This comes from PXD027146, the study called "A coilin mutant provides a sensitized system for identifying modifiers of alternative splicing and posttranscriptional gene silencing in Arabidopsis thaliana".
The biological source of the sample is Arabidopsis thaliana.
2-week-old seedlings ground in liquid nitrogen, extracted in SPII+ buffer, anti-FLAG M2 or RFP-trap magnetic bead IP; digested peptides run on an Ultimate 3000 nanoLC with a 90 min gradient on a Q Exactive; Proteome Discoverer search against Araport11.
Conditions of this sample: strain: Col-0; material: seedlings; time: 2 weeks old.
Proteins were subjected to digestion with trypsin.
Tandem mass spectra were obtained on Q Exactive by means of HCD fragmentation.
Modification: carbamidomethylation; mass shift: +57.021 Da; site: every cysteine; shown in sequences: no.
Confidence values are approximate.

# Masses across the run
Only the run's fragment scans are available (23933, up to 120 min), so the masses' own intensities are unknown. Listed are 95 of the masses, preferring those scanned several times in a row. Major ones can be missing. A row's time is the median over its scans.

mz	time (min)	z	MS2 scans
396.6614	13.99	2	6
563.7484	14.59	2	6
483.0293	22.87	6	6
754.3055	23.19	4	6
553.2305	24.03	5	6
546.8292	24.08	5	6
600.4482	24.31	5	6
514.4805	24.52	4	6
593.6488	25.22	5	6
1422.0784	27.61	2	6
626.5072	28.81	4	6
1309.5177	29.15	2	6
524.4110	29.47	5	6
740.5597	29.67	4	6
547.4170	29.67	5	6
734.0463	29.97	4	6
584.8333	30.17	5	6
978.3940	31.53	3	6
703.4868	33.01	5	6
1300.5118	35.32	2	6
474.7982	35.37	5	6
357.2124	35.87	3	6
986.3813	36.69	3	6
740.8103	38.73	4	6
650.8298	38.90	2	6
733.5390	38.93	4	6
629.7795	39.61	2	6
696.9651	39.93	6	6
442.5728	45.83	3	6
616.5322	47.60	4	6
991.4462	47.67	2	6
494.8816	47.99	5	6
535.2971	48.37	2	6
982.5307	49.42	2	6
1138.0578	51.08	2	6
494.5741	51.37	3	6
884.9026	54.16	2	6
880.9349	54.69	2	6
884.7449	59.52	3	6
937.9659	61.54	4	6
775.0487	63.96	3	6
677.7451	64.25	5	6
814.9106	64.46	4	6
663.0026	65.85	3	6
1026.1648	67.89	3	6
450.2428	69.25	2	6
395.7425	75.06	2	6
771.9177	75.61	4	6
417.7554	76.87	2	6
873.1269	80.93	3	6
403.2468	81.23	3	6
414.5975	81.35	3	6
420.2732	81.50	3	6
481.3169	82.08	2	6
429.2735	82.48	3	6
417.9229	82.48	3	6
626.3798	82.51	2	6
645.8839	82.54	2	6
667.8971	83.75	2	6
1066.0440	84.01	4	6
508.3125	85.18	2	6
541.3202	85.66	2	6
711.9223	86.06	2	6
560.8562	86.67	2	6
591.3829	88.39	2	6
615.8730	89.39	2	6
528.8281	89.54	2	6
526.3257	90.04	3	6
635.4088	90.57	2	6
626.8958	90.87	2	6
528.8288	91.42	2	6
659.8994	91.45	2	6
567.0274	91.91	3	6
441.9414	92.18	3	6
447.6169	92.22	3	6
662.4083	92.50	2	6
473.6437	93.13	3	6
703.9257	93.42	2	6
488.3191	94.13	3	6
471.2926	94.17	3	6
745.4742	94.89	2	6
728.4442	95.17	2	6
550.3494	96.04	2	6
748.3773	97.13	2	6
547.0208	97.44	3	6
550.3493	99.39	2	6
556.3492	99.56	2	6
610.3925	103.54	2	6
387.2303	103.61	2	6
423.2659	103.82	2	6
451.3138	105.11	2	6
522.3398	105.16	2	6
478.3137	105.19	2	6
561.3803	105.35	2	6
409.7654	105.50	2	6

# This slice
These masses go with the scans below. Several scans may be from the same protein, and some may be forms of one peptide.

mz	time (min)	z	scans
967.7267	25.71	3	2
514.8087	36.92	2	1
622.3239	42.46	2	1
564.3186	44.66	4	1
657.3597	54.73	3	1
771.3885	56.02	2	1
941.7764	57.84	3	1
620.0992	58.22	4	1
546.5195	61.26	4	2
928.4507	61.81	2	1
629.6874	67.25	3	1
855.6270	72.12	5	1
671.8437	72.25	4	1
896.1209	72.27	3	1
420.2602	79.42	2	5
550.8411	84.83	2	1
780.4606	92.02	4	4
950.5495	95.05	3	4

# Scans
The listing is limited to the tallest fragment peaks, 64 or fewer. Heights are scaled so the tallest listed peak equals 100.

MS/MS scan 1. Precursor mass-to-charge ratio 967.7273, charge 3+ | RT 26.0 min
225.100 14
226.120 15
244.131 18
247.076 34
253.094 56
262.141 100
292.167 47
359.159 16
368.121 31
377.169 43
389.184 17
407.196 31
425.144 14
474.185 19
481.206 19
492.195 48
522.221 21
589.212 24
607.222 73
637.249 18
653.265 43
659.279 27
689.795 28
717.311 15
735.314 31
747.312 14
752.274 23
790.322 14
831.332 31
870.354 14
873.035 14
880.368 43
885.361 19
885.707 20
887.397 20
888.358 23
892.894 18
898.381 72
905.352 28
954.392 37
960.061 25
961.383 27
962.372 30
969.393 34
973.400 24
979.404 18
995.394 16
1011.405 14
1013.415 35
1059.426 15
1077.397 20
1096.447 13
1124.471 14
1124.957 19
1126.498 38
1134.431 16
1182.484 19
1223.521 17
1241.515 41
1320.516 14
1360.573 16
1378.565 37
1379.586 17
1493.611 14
Candidates:
* SGCEAFHTDELCCRGHYNSPNTCK picked at isotope +1 - 0.30
From: Pathogenesis-related thaumatin superfamily protein (At2g28790, A0A1P8B068), if the peptide is right
Assignments: y4 522.221; y12^2+ 747.312; parent-18^3+ 961.383; y18^2+ 1124.957; b10 1134.431; y22^2+ 1378.565; y12 1493.611

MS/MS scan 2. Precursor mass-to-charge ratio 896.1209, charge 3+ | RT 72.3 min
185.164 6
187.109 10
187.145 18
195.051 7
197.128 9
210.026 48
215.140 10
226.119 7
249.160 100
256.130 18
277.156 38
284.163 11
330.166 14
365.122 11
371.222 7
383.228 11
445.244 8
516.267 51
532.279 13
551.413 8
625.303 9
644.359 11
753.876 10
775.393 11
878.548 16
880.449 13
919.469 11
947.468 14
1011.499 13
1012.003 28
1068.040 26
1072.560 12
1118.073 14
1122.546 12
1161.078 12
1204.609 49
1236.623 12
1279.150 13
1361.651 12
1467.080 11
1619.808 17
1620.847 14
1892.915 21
Candidates:
* YLSSVLFDELRKEAEEMKPVSVD picked at isotope +2 - 0.90
From: Bifunctional L-3-cyanoalanine synthase/cysteine synthase C1, mitochondrial (CYSC1, Q9S757)
Assignments: int SV 187.109; int PV 197.128; a2 249.160; b2 277.156; int PVS 284.163; int PVSV 383.228; y5 516.267; b5-18 532.279; y6 644.359; y7 775.393; y15^2+ 880.449; y17^2+ 1011.499; b17-18^2+ 1012.003; y18^2+ 1068.040; y20^2+ 1161.078; y21^2+ 1204.609; y12 1361.651; b16-17 1892.915

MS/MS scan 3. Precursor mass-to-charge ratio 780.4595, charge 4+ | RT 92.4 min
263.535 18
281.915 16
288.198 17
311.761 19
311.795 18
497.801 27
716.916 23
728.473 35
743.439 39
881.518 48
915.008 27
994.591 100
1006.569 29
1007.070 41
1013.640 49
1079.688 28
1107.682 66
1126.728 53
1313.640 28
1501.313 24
Candidates:
* TTQLRAPLLIIAEDVTGEALATLVVNKLR - 0.90
From: Chaperonin 60 subunit alpha 1, chloroplastic (CPN60A1, P21238)
Assignments: y2 288.198; b9^2+ 497.801; y6 728.473; b8 881.518; b9 994.591; y19^2+ 1006.569; y19^2+ M+1 1007.070; y9 1013.640; a10 1079.688; b10 1107.682; y10 1126.728

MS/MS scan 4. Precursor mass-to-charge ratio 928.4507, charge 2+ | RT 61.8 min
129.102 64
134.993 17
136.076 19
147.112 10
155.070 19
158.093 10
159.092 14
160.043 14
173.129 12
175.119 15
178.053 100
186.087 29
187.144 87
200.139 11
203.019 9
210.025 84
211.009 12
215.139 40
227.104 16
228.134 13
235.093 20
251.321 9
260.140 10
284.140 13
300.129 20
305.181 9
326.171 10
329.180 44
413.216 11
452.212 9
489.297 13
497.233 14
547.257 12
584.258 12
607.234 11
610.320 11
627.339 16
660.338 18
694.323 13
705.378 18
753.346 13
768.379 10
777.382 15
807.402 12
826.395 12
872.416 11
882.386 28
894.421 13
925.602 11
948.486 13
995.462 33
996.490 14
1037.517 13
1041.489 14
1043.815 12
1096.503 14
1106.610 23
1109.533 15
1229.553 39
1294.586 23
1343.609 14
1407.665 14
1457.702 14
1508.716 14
Candidates:
* TINANIGMFGTMKEITD - 0.90
From: ATP synthase subunit b, chloroplastic (atpF, P56759)
Assignments: a2 187.144; b2 215.139; y2 235.093; int NAN 300.129; b3 329.180; int INAN 413.216; b5-17 497.233; b6-17 610.320; b6 627.339; y8 894.421; y9 1041.489; y11 1229.553; b14 1508.716

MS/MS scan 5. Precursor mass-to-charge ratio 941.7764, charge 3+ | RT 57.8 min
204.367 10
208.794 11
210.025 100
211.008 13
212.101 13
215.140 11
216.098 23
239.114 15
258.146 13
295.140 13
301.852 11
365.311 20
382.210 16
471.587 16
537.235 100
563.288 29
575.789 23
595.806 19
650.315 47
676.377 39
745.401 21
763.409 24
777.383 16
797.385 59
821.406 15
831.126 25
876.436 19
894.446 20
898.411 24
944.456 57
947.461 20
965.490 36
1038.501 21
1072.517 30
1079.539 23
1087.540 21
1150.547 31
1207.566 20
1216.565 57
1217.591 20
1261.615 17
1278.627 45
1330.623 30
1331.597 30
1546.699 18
Candidates:
* HTGPGILSMANAGANTNGSQFFICTEK - 0.99
From: Peptidyl-prolyl cis-trans isomerase CYP19-1 (CYP19-1, Q38900)
Assignments: int GPG 212.101; int NT 216.098; b2 239.114; y2-18 258.146; b8^2+ 382.210; y4 537.235; b6 563.288; b12^2+ 575.789; y5 650.315; b7 676.377; b8-18 745.401; b8 763.409; y6 797.385; b9-18 876.436; b9 894.446; y7 944.456; b10-18 947.461; b10 965.490; y8 1072.517; b11 1079.539; y10 1216.565; b14-17 1261.615; b14 1278.627; y11 1330.623

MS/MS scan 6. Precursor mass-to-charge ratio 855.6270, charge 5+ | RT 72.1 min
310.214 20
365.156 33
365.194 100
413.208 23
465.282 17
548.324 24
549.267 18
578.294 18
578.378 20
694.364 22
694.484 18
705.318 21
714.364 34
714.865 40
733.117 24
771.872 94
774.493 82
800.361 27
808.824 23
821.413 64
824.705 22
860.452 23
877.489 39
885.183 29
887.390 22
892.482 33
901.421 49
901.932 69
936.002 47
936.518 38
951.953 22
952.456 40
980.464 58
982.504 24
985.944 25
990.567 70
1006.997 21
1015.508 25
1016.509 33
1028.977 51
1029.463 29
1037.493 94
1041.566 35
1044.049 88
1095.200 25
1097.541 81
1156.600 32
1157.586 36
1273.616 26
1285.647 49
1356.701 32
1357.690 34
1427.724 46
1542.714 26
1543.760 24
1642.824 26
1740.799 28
Candidates:
* SEPVIHTLLPLSPKGEICDINGTCVDAAEDEFFRLTTK picked at isotope +1 - 0.75
* SEPVIHTLLPLSPKGEICDIN[Deamidated]GTCVDAAEDEFFRLTTK - 0.15
From: ATP synthase gamma chain 1, chloroplastic (ATPC1, Q01908)
Assignments (first sequence): int PVI 310.214; b4 413.208; int IHTL 465.282; int PVIHT 548.324; y12^2+ 714.364; y12^2+ M+1 714.865; y13^2+ 771.872; y14^2+ 821.413; b8 877.489; y15^2+ 901.421; y16^2+ 951.953; y16^2+ M+1 952.456; y17^2+ 980.464; b9 990.567; y18-17^2+ 1028.977; y18^2+ 1037.493; y8 1041.566; b19^2+ 1044.049; y29^3+ 1095.200; y9 1156.600; b21^2+ 1157.586; y10 1285.647; y11 1356.701; b25-17^2+ 1357.690; y12 1427.724; y13 1542.714

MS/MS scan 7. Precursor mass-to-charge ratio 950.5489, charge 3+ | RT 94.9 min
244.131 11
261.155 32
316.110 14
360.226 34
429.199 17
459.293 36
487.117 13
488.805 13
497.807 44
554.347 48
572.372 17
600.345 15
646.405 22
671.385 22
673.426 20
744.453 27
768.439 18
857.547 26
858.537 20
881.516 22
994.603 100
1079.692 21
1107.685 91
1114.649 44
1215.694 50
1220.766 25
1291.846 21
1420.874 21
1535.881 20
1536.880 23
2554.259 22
Against scan 3, this peptide measures about 269.18 Da lighter. The peaks in common include that scan's b8, b9, b9^2+ and b10. Moved by the same mass: that scan's y6 to 459.293 (y4 here), y9 to 744.453 (y7 here), y10 to 857.547 (y8 here).
Candidates:
* TTQLRAPLLIIAEDVTGEALATLVVNK - 0.99
From: Chaperonin 60 subunit alpha 1, chloroplastic (CPN60A1, P21238)
Assignments: y2-17 244.131; y2 261.155; y3 360.226; int IAED 429.199; y4 459.293; b9-18^2+ 488.805; b9^2+ 497.807; b10^2+ 554.347; y5 572.372; b5 600.345; b12^2+ 646.405; b6 671.385; y6 673.426; y7 744.453; b7 768.439; y8 857.547; b8 881.516; b9 994.603; a10 1079.692; b10 1107.685; y11 1114.649; y12 1215.694; b11 1220.766; b13 1420.874; b14 1535.881; b14 M+1 1536.880

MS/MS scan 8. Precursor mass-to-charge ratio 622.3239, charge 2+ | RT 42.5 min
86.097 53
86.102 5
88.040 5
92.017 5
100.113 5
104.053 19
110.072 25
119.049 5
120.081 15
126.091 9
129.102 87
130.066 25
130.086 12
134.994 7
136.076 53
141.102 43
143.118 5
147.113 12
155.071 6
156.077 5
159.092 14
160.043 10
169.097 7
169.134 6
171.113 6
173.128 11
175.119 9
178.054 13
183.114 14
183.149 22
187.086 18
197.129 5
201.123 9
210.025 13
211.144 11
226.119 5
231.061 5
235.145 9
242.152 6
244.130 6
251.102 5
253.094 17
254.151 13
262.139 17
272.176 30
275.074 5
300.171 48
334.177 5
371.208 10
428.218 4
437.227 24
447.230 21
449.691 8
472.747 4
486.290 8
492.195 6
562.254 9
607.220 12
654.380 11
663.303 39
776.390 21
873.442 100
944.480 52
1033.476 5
Candidates:
* LWAPITDSNAR - 0.99
From: Delta-1-pyrroline-5-carboxylate synthase A (P5CSA, P54887)
Assignments: imm. L/I 86.097; imm. D 88.040; int AP-28 141.102; imm. W 159.092; int AP 169.097; y1 175.119; int PI-28 183.149; int PI 211.144; a2 272.176; b2 300.171; b3 371.208; y8-18^2+ 428.218; y8^2+ 437.227; y4 447.230; y9^2+ 472.747; y5 562.254; y6 663.303; y7 776.390; y8 873.442; y9 944.480

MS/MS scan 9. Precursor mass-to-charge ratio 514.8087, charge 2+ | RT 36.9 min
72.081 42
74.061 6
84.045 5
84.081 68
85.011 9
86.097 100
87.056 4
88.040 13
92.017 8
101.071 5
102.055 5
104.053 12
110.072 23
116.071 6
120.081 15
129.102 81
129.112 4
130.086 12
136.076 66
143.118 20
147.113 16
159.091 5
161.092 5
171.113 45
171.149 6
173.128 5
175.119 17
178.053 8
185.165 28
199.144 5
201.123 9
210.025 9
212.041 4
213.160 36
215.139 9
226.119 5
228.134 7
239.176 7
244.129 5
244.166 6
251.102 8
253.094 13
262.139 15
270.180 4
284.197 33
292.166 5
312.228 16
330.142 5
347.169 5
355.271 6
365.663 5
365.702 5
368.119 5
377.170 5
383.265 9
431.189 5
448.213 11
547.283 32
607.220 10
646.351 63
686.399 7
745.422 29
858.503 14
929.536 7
Candidates:
* VALVVVTGDR - 0.99
From: ATP synthase gamma chain 1, chloroplastic (ATPC1, Q01908)
Assignments: imm. V 72.081; imm. T 74.061; imm. L/I 86.097; imm. D 88.040; imm. R 129.112; a2 143.118; b2 171.113; int VV-28 171.149; int VT-28 173.128; y1 175.119; int LV-28 185.165; int VV 199.144; int VT 201.123; int LV 213.160; b3 284.197; int LVV 312.228; y3-17 330.142; y3 347.169; a4 355.271; b4 383.265; y4-17 431.189; y4 448.213; y5 547.283; y6 646.351; y7 745.422; y8 858.503; y9 929.536

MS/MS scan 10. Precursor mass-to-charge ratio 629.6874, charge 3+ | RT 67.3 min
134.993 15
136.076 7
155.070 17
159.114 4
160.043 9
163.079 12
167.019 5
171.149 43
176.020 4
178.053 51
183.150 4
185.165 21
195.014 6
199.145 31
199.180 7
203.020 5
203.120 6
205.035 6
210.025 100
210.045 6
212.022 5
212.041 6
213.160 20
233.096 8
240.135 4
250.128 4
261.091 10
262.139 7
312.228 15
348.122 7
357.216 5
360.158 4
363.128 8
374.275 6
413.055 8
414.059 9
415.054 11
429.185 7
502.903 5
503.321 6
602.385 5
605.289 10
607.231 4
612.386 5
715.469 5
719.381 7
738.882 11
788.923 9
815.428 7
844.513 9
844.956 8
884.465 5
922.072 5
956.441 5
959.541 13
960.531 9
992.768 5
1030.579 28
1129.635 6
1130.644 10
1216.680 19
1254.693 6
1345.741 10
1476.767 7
Candidates:
* VVLVMESVADELVEKVK - 0.99
From: NADP-dependent glyceraldehyde-3-phosphate dehydrogenase (ALDH11A3, Q1WIQ6)
Assignments: a2 171.149; b2 199.145; b3 312.228; int MES 348.122; int VEK 357.216; int VME 360.158; y3 374.275; y4 503.321; y5 602.385; y6 715.469; y13^2+ 738.882; y7 844.513; y15^2+ 844.956; y8 959.541; y9 1030.579; y10 1129.635; y11 1216.680; y12 1345.741; y13 1476.767

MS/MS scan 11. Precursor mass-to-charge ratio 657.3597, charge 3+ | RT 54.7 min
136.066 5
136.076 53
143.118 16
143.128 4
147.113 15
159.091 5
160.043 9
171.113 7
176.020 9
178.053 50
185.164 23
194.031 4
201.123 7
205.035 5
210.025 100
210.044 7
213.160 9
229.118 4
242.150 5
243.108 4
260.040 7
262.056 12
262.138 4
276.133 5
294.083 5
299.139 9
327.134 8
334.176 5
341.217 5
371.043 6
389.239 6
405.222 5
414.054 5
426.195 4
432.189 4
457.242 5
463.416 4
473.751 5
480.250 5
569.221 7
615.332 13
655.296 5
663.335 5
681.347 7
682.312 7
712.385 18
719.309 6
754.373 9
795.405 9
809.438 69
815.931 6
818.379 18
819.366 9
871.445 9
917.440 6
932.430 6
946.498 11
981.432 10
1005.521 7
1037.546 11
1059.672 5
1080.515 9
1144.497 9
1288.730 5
Candidates:
* VLQNDIDLLHPPPELEK - 0.99
From: Small ribosomal subunit protein eS27w (RPS27D, Q8L953)
Assignments: y1 147.113; a2 185.164; b2 213.160; b3 341.217; y3 389.239; y7^2+ 405.222; y8^2+ 473.751; y5 615.332; int PPPELE 663.335; y6 712.385; y7 809.438; y8 946.498

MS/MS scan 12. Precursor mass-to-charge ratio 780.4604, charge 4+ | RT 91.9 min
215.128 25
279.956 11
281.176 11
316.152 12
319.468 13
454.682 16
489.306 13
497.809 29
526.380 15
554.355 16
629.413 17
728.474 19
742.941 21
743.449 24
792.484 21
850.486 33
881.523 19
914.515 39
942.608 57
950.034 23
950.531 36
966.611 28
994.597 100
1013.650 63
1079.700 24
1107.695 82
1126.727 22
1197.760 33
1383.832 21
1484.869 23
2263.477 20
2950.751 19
Same precursor as scan 3. The peaks in common include scan 3's b8, b9, b9^2+, b10, y6, y9 and y10.
Candidates:
* TTQLRAPLLIIAEDVTGEALATLVVNKLR - 0.99
From: Chaperonin 60 subunit alpha 1, chloroplastic (CPN60A1, P21238)
Assignments: int DVT 316.152; b9^2+ 497.809; b10^2+ 554.355; y5 629.413; y6 728.474; y14^2+ 742.941; y14^2+ M+1 743.449; y15^2+ 792.484; b8 881.523; y17^2+ 914.515; y8 942.608; y18^2+ 950.034; y18^2+ M+1 950.531; a9 966.611; b9 994.597; y9 1013.650; a10 1079.700; b10 1107.695; y10 1126.727; y11 1197.760; y13 1383.832; y14 1484.869

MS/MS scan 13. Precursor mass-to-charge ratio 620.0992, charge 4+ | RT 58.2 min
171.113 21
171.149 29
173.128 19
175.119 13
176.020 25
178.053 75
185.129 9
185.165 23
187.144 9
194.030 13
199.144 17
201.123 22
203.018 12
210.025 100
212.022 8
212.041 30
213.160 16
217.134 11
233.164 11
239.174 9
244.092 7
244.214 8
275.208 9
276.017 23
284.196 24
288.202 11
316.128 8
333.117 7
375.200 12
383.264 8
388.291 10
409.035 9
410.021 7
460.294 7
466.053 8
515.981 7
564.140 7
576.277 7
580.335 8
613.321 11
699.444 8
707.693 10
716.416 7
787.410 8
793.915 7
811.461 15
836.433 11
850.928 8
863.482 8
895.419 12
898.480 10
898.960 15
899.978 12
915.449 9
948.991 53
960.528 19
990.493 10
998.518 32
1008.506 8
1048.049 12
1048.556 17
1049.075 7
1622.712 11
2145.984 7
Relative to scan 9, this peptide measures about 1448.76 Da heavier. The peaks in common include scan 9's b2, b3 and b4.
Candidates:
* VALVVVTGDRGLCGGFNNFIIKK - 0.90
From: ATP synthase gamma chain 1, chloroplastic (ATPC1, Q01908)
Assignments: b2 171.113; y2 275.208; b3 284.196; b4 383.264; y3 388.291; y17^2+ 948.991; y18^2+ 998.518; y19^2+ 1048.049; y19^2+ M+1 1048.556

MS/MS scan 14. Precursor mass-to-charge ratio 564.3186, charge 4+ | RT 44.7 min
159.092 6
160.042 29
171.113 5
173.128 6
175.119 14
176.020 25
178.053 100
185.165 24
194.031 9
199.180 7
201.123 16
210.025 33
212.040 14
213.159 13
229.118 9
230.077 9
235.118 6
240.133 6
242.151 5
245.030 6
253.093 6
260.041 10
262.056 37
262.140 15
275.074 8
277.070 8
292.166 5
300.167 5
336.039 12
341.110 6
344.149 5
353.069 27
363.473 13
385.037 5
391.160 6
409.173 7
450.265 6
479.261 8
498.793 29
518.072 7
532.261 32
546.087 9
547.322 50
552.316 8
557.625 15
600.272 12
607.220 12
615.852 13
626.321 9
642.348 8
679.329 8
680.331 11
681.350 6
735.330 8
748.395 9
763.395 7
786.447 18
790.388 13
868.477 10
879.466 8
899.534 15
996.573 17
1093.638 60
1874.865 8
Compared with scan 11, this peptide measures about 284.19 Da heavier. Shared peaks include scan 11's b2. Shifted by that mass, divided by the ion's charge: scan 11's y5 to 899.534 (y7 here), y6 to 996.573 (y8 here), y7 to 1093.638 (y9 here), y7^2+ to 547.322 (y9^2+ here), y8^2+ to 615.852 (y10^2+ here).
Candidates:
* VLQNDIDLLHPPPELEKRK - 0.90
From: Small ribosomal subunit protein eS27w (RPS27D, Q8L953)
Assignments: a2 185.165; b2 213.159; int PPP 292.166; y7^2+ 450.265; int DLLH 479.261; y8^2+ 498.793; y9^2+ 547.322; y10^2+ 615.852; y13^2+ 786.447; y7 899.534; y8 996.573; y9 1093.638

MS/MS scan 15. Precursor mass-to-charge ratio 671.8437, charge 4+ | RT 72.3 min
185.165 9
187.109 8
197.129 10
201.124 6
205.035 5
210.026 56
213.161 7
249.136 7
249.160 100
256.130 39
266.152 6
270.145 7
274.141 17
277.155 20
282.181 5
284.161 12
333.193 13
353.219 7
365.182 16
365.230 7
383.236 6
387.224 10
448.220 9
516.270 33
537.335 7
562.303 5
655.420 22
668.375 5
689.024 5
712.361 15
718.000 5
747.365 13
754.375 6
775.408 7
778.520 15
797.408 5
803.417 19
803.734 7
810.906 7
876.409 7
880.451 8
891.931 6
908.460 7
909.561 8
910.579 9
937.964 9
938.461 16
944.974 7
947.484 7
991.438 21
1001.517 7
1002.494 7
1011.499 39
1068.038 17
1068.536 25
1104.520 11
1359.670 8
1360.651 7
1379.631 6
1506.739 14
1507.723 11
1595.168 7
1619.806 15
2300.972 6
Candidates:
* YLSSVLFDELRKEAEEMKPVSVD - 0.90
From: Bifunctional L-3-cyanoalanine synthase/cysteine synthase C1, mitochondrial (CYSC1, Q9S757)
Assignments: a2 249.160; int SSV-18 256.130; int PVS-18 266.152; int SSV 274.141; b2 277.155; int PVS 284.161; int LSSV 387.224; y5 516.270; y18^3+ 712.361; y7 775.408; y21^3+ 803.417; y15^2+ 880.451; y16^2+ 937.964; y16^2+ M+1 938.461; y17-18^2+ 1002.494; y17^2+ 1011.499; y18^2+ 1068.038; y18^2+ M+1 1068.536; y10 1104.520
Probably co-isolated: IKPLAALAMIDEGELDWK (3+, m/z 671.70): y2 333.193; y3 448.220; y6 747.365; b8 778.520; y7 876.409; b9 909.561; y8 991.438

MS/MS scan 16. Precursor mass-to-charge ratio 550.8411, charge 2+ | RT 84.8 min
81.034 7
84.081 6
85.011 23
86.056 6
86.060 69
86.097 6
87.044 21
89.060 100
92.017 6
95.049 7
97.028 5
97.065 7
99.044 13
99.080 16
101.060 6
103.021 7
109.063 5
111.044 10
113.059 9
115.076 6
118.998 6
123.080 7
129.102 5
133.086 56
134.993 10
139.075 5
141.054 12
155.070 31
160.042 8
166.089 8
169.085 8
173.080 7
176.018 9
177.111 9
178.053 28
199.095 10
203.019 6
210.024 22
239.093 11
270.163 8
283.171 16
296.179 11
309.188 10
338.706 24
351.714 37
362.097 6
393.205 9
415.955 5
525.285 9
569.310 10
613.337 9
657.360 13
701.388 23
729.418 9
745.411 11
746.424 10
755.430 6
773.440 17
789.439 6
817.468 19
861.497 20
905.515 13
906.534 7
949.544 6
Candidates: not identified

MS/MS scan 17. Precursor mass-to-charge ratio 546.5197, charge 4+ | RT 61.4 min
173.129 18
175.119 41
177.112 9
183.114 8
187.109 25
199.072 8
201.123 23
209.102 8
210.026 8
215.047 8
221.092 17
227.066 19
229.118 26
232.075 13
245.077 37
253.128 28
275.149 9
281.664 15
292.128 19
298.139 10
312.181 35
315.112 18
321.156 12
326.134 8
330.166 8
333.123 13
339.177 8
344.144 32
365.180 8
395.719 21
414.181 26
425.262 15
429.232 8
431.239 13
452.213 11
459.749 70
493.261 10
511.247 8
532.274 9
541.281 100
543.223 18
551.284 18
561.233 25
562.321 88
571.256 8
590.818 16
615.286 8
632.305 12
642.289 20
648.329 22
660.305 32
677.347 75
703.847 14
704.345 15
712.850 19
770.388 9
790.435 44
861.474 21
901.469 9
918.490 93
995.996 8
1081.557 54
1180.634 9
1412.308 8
Candidates:
* ACTVEVVEDVYGAIDHIHR - 0.99
From: Delta-1-pyrroline-5-carboxylate synthase A (P5CSA, P54887)
Assignments: int TV-28 173.129; y1 175.119; int TV-18 183.114; int TV 201.123; int YG 221.092; int ED-18 227.066; int VE 229.118; b2 232.075; int ED 245.077; y4^2+ 281.664; int YGA 292.128; y2 312.181; b3-18 315.112; int VED-18 326.134; int TVE 330.166; b3 333.123; y5^2+ 339.177; int VED 344.144; y6^2+ 395.719; b4-18 414.181; y3 425.262; int TVEV 429.232; y7^2+ 431.239; y8^2+ 459.749; y9-18^2+ 532.274; y9^2+ 541.281; b5-18 543.223; b5 561.233; y4 562.321; y10^2+ 590.818; a6 632.305; b6-18 642.289; y11^2+ 648.329; b6 660.305; y5 677.347; y12-18^2+ 703.847; y12-18^2+ M+1 704.345; y12^2+ 712.850; y6 790.435; y7 861.474; y8-17 901.469; y8 918.490; y9 1081.557; y10 1180.634

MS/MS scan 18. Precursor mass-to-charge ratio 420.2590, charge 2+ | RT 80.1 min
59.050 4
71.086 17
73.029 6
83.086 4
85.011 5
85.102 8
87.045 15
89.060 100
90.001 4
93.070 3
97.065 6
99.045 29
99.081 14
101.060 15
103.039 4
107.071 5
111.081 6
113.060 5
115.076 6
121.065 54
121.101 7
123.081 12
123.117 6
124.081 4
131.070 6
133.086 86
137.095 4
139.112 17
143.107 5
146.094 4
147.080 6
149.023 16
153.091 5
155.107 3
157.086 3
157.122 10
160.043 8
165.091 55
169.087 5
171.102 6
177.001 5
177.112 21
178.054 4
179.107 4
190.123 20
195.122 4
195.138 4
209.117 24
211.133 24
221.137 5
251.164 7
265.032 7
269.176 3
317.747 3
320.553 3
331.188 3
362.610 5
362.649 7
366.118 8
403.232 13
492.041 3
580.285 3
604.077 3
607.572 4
Candidates: none found

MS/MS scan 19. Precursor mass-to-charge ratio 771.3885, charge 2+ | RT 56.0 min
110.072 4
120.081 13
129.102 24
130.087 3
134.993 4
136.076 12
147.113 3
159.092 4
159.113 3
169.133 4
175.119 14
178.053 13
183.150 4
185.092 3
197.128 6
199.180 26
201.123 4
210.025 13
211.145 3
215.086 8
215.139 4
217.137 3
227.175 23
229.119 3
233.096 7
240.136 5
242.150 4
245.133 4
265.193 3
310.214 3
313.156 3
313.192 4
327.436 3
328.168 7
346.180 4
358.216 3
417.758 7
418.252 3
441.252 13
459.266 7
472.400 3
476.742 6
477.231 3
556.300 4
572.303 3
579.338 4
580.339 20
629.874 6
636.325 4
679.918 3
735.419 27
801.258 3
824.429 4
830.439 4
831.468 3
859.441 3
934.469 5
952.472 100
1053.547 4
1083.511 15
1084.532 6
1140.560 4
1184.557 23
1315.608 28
Candidates:
* IIMTMPSYTSLER - 0.90
From: Bifunctional L-3-cyanoalanine synthase/cysteine synthase C1, mitochondrial (CYSC1, Q9S757)
Assignments: imm. Y 136.076; y1 175.119; int PS 185.092; a2 199.180; int SL 201.123; int MT-18 215.086; int IM-28 217.137; b2 227.175; int MT 233.096; int IM 245.133; int IMT-18 328.168; int IMT 346.180; b3 358.216; b4-18 441.252; b4 459.266; y8^2+ 476.742; b5-18 572.303; y8-18 934.469; y8 952.472; y9 1083.511; y10 1184.557; y11 1315.608

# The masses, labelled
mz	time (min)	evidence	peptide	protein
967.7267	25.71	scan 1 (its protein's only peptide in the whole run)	SGCEAFHTDELCCRGHYNSPNTCK picked at isotope +1 (only a guess)	Pathogenesis-related thaumatin superfamily protein (A0A1P8B068), if the peptide is right (rests on one peptide)
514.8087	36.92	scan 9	VALVVVTGDR	ATPC1
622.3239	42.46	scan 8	LWAPITDSNAR	P5CSA
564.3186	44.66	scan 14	VLQNDIDLLHPPPELEKRK	RPS27D
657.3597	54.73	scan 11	VLQNDIDLLHPPPELEK	RPS27D
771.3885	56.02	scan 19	IIMTMPSYTSLER	CYSC1
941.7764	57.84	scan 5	HTGPGILSMANAGANTNGSQFFICTEK	CYP19-1
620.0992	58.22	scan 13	VALVVVTGDRGLCGGFNNFIIKK	ATPC1
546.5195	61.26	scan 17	ACTVEVVEDVYGAIDHIHR	P5CSA
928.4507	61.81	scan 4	TINANIGMFGTMKEITD	atpF
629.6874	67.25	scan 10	VVLVMESVADELVEKVK	ALDH11A3
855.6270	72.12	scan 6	SEPVIHTLLPLSPKGEICDINGTCVDAAEDEFFRLTTK picked at isotope +1 (uncertain)	ATPC1
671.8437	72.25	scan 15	YLSSVLFDELRKEAEEMKPVSVD	CYSC1
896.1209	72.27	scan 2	YLSSVLFDELRKEAEEMKPVSVD picked at isotope +2	CYSC1
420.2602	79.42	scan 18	likely a PEG-type polymer or detergent, one of a series 44.026 Da apart in neutral mass	-
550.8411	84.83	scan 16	not assigned	-
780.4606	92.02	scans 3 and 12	TTQLRAPLLIIAEDVTGEALATLVVNKLR	CPN60A1
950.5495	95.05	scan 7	TTQLRAPLLIIAEDVTGEALATLVVNK	CPN60A1

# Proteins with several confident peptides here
- Scans 2, 15 and 19: 2 peptides of Bifunctional L-3-cyanoalanine synthase/cysteine synthase C1, mitochondrial (CYSC1, Q9S757). These scans cover residues 137-149 and 346-368 of its 368 residues.
- Scans 3, 7 and 12: 2 peptides of Chaperonin 60 subunit alpha 1, chloroplastic (CPN60A1, P21238). These scans cover residues 284-312 of its 586 residues.
- Scans 6, 9 and 13: 3 peptides of ATP synthase gamma chain 1, chloroplastic (ATPC1, Q01908). These scans cover residues 127-149 and 232-269 of its 373 residues.
- Scans 8 and 17: 2 peptides of Delta-1-pyrroline-5-carboxylate synthase A (P5CSA, P54887). These scans cover residues 286-296 and 601-619 of its 717 residues.
- Scans 11 and 14: 2 peptides of Small ribosomal subunit protein eS27w (RPS27D, Q8L953). These scans cover residues 2-20 of its 84 residues.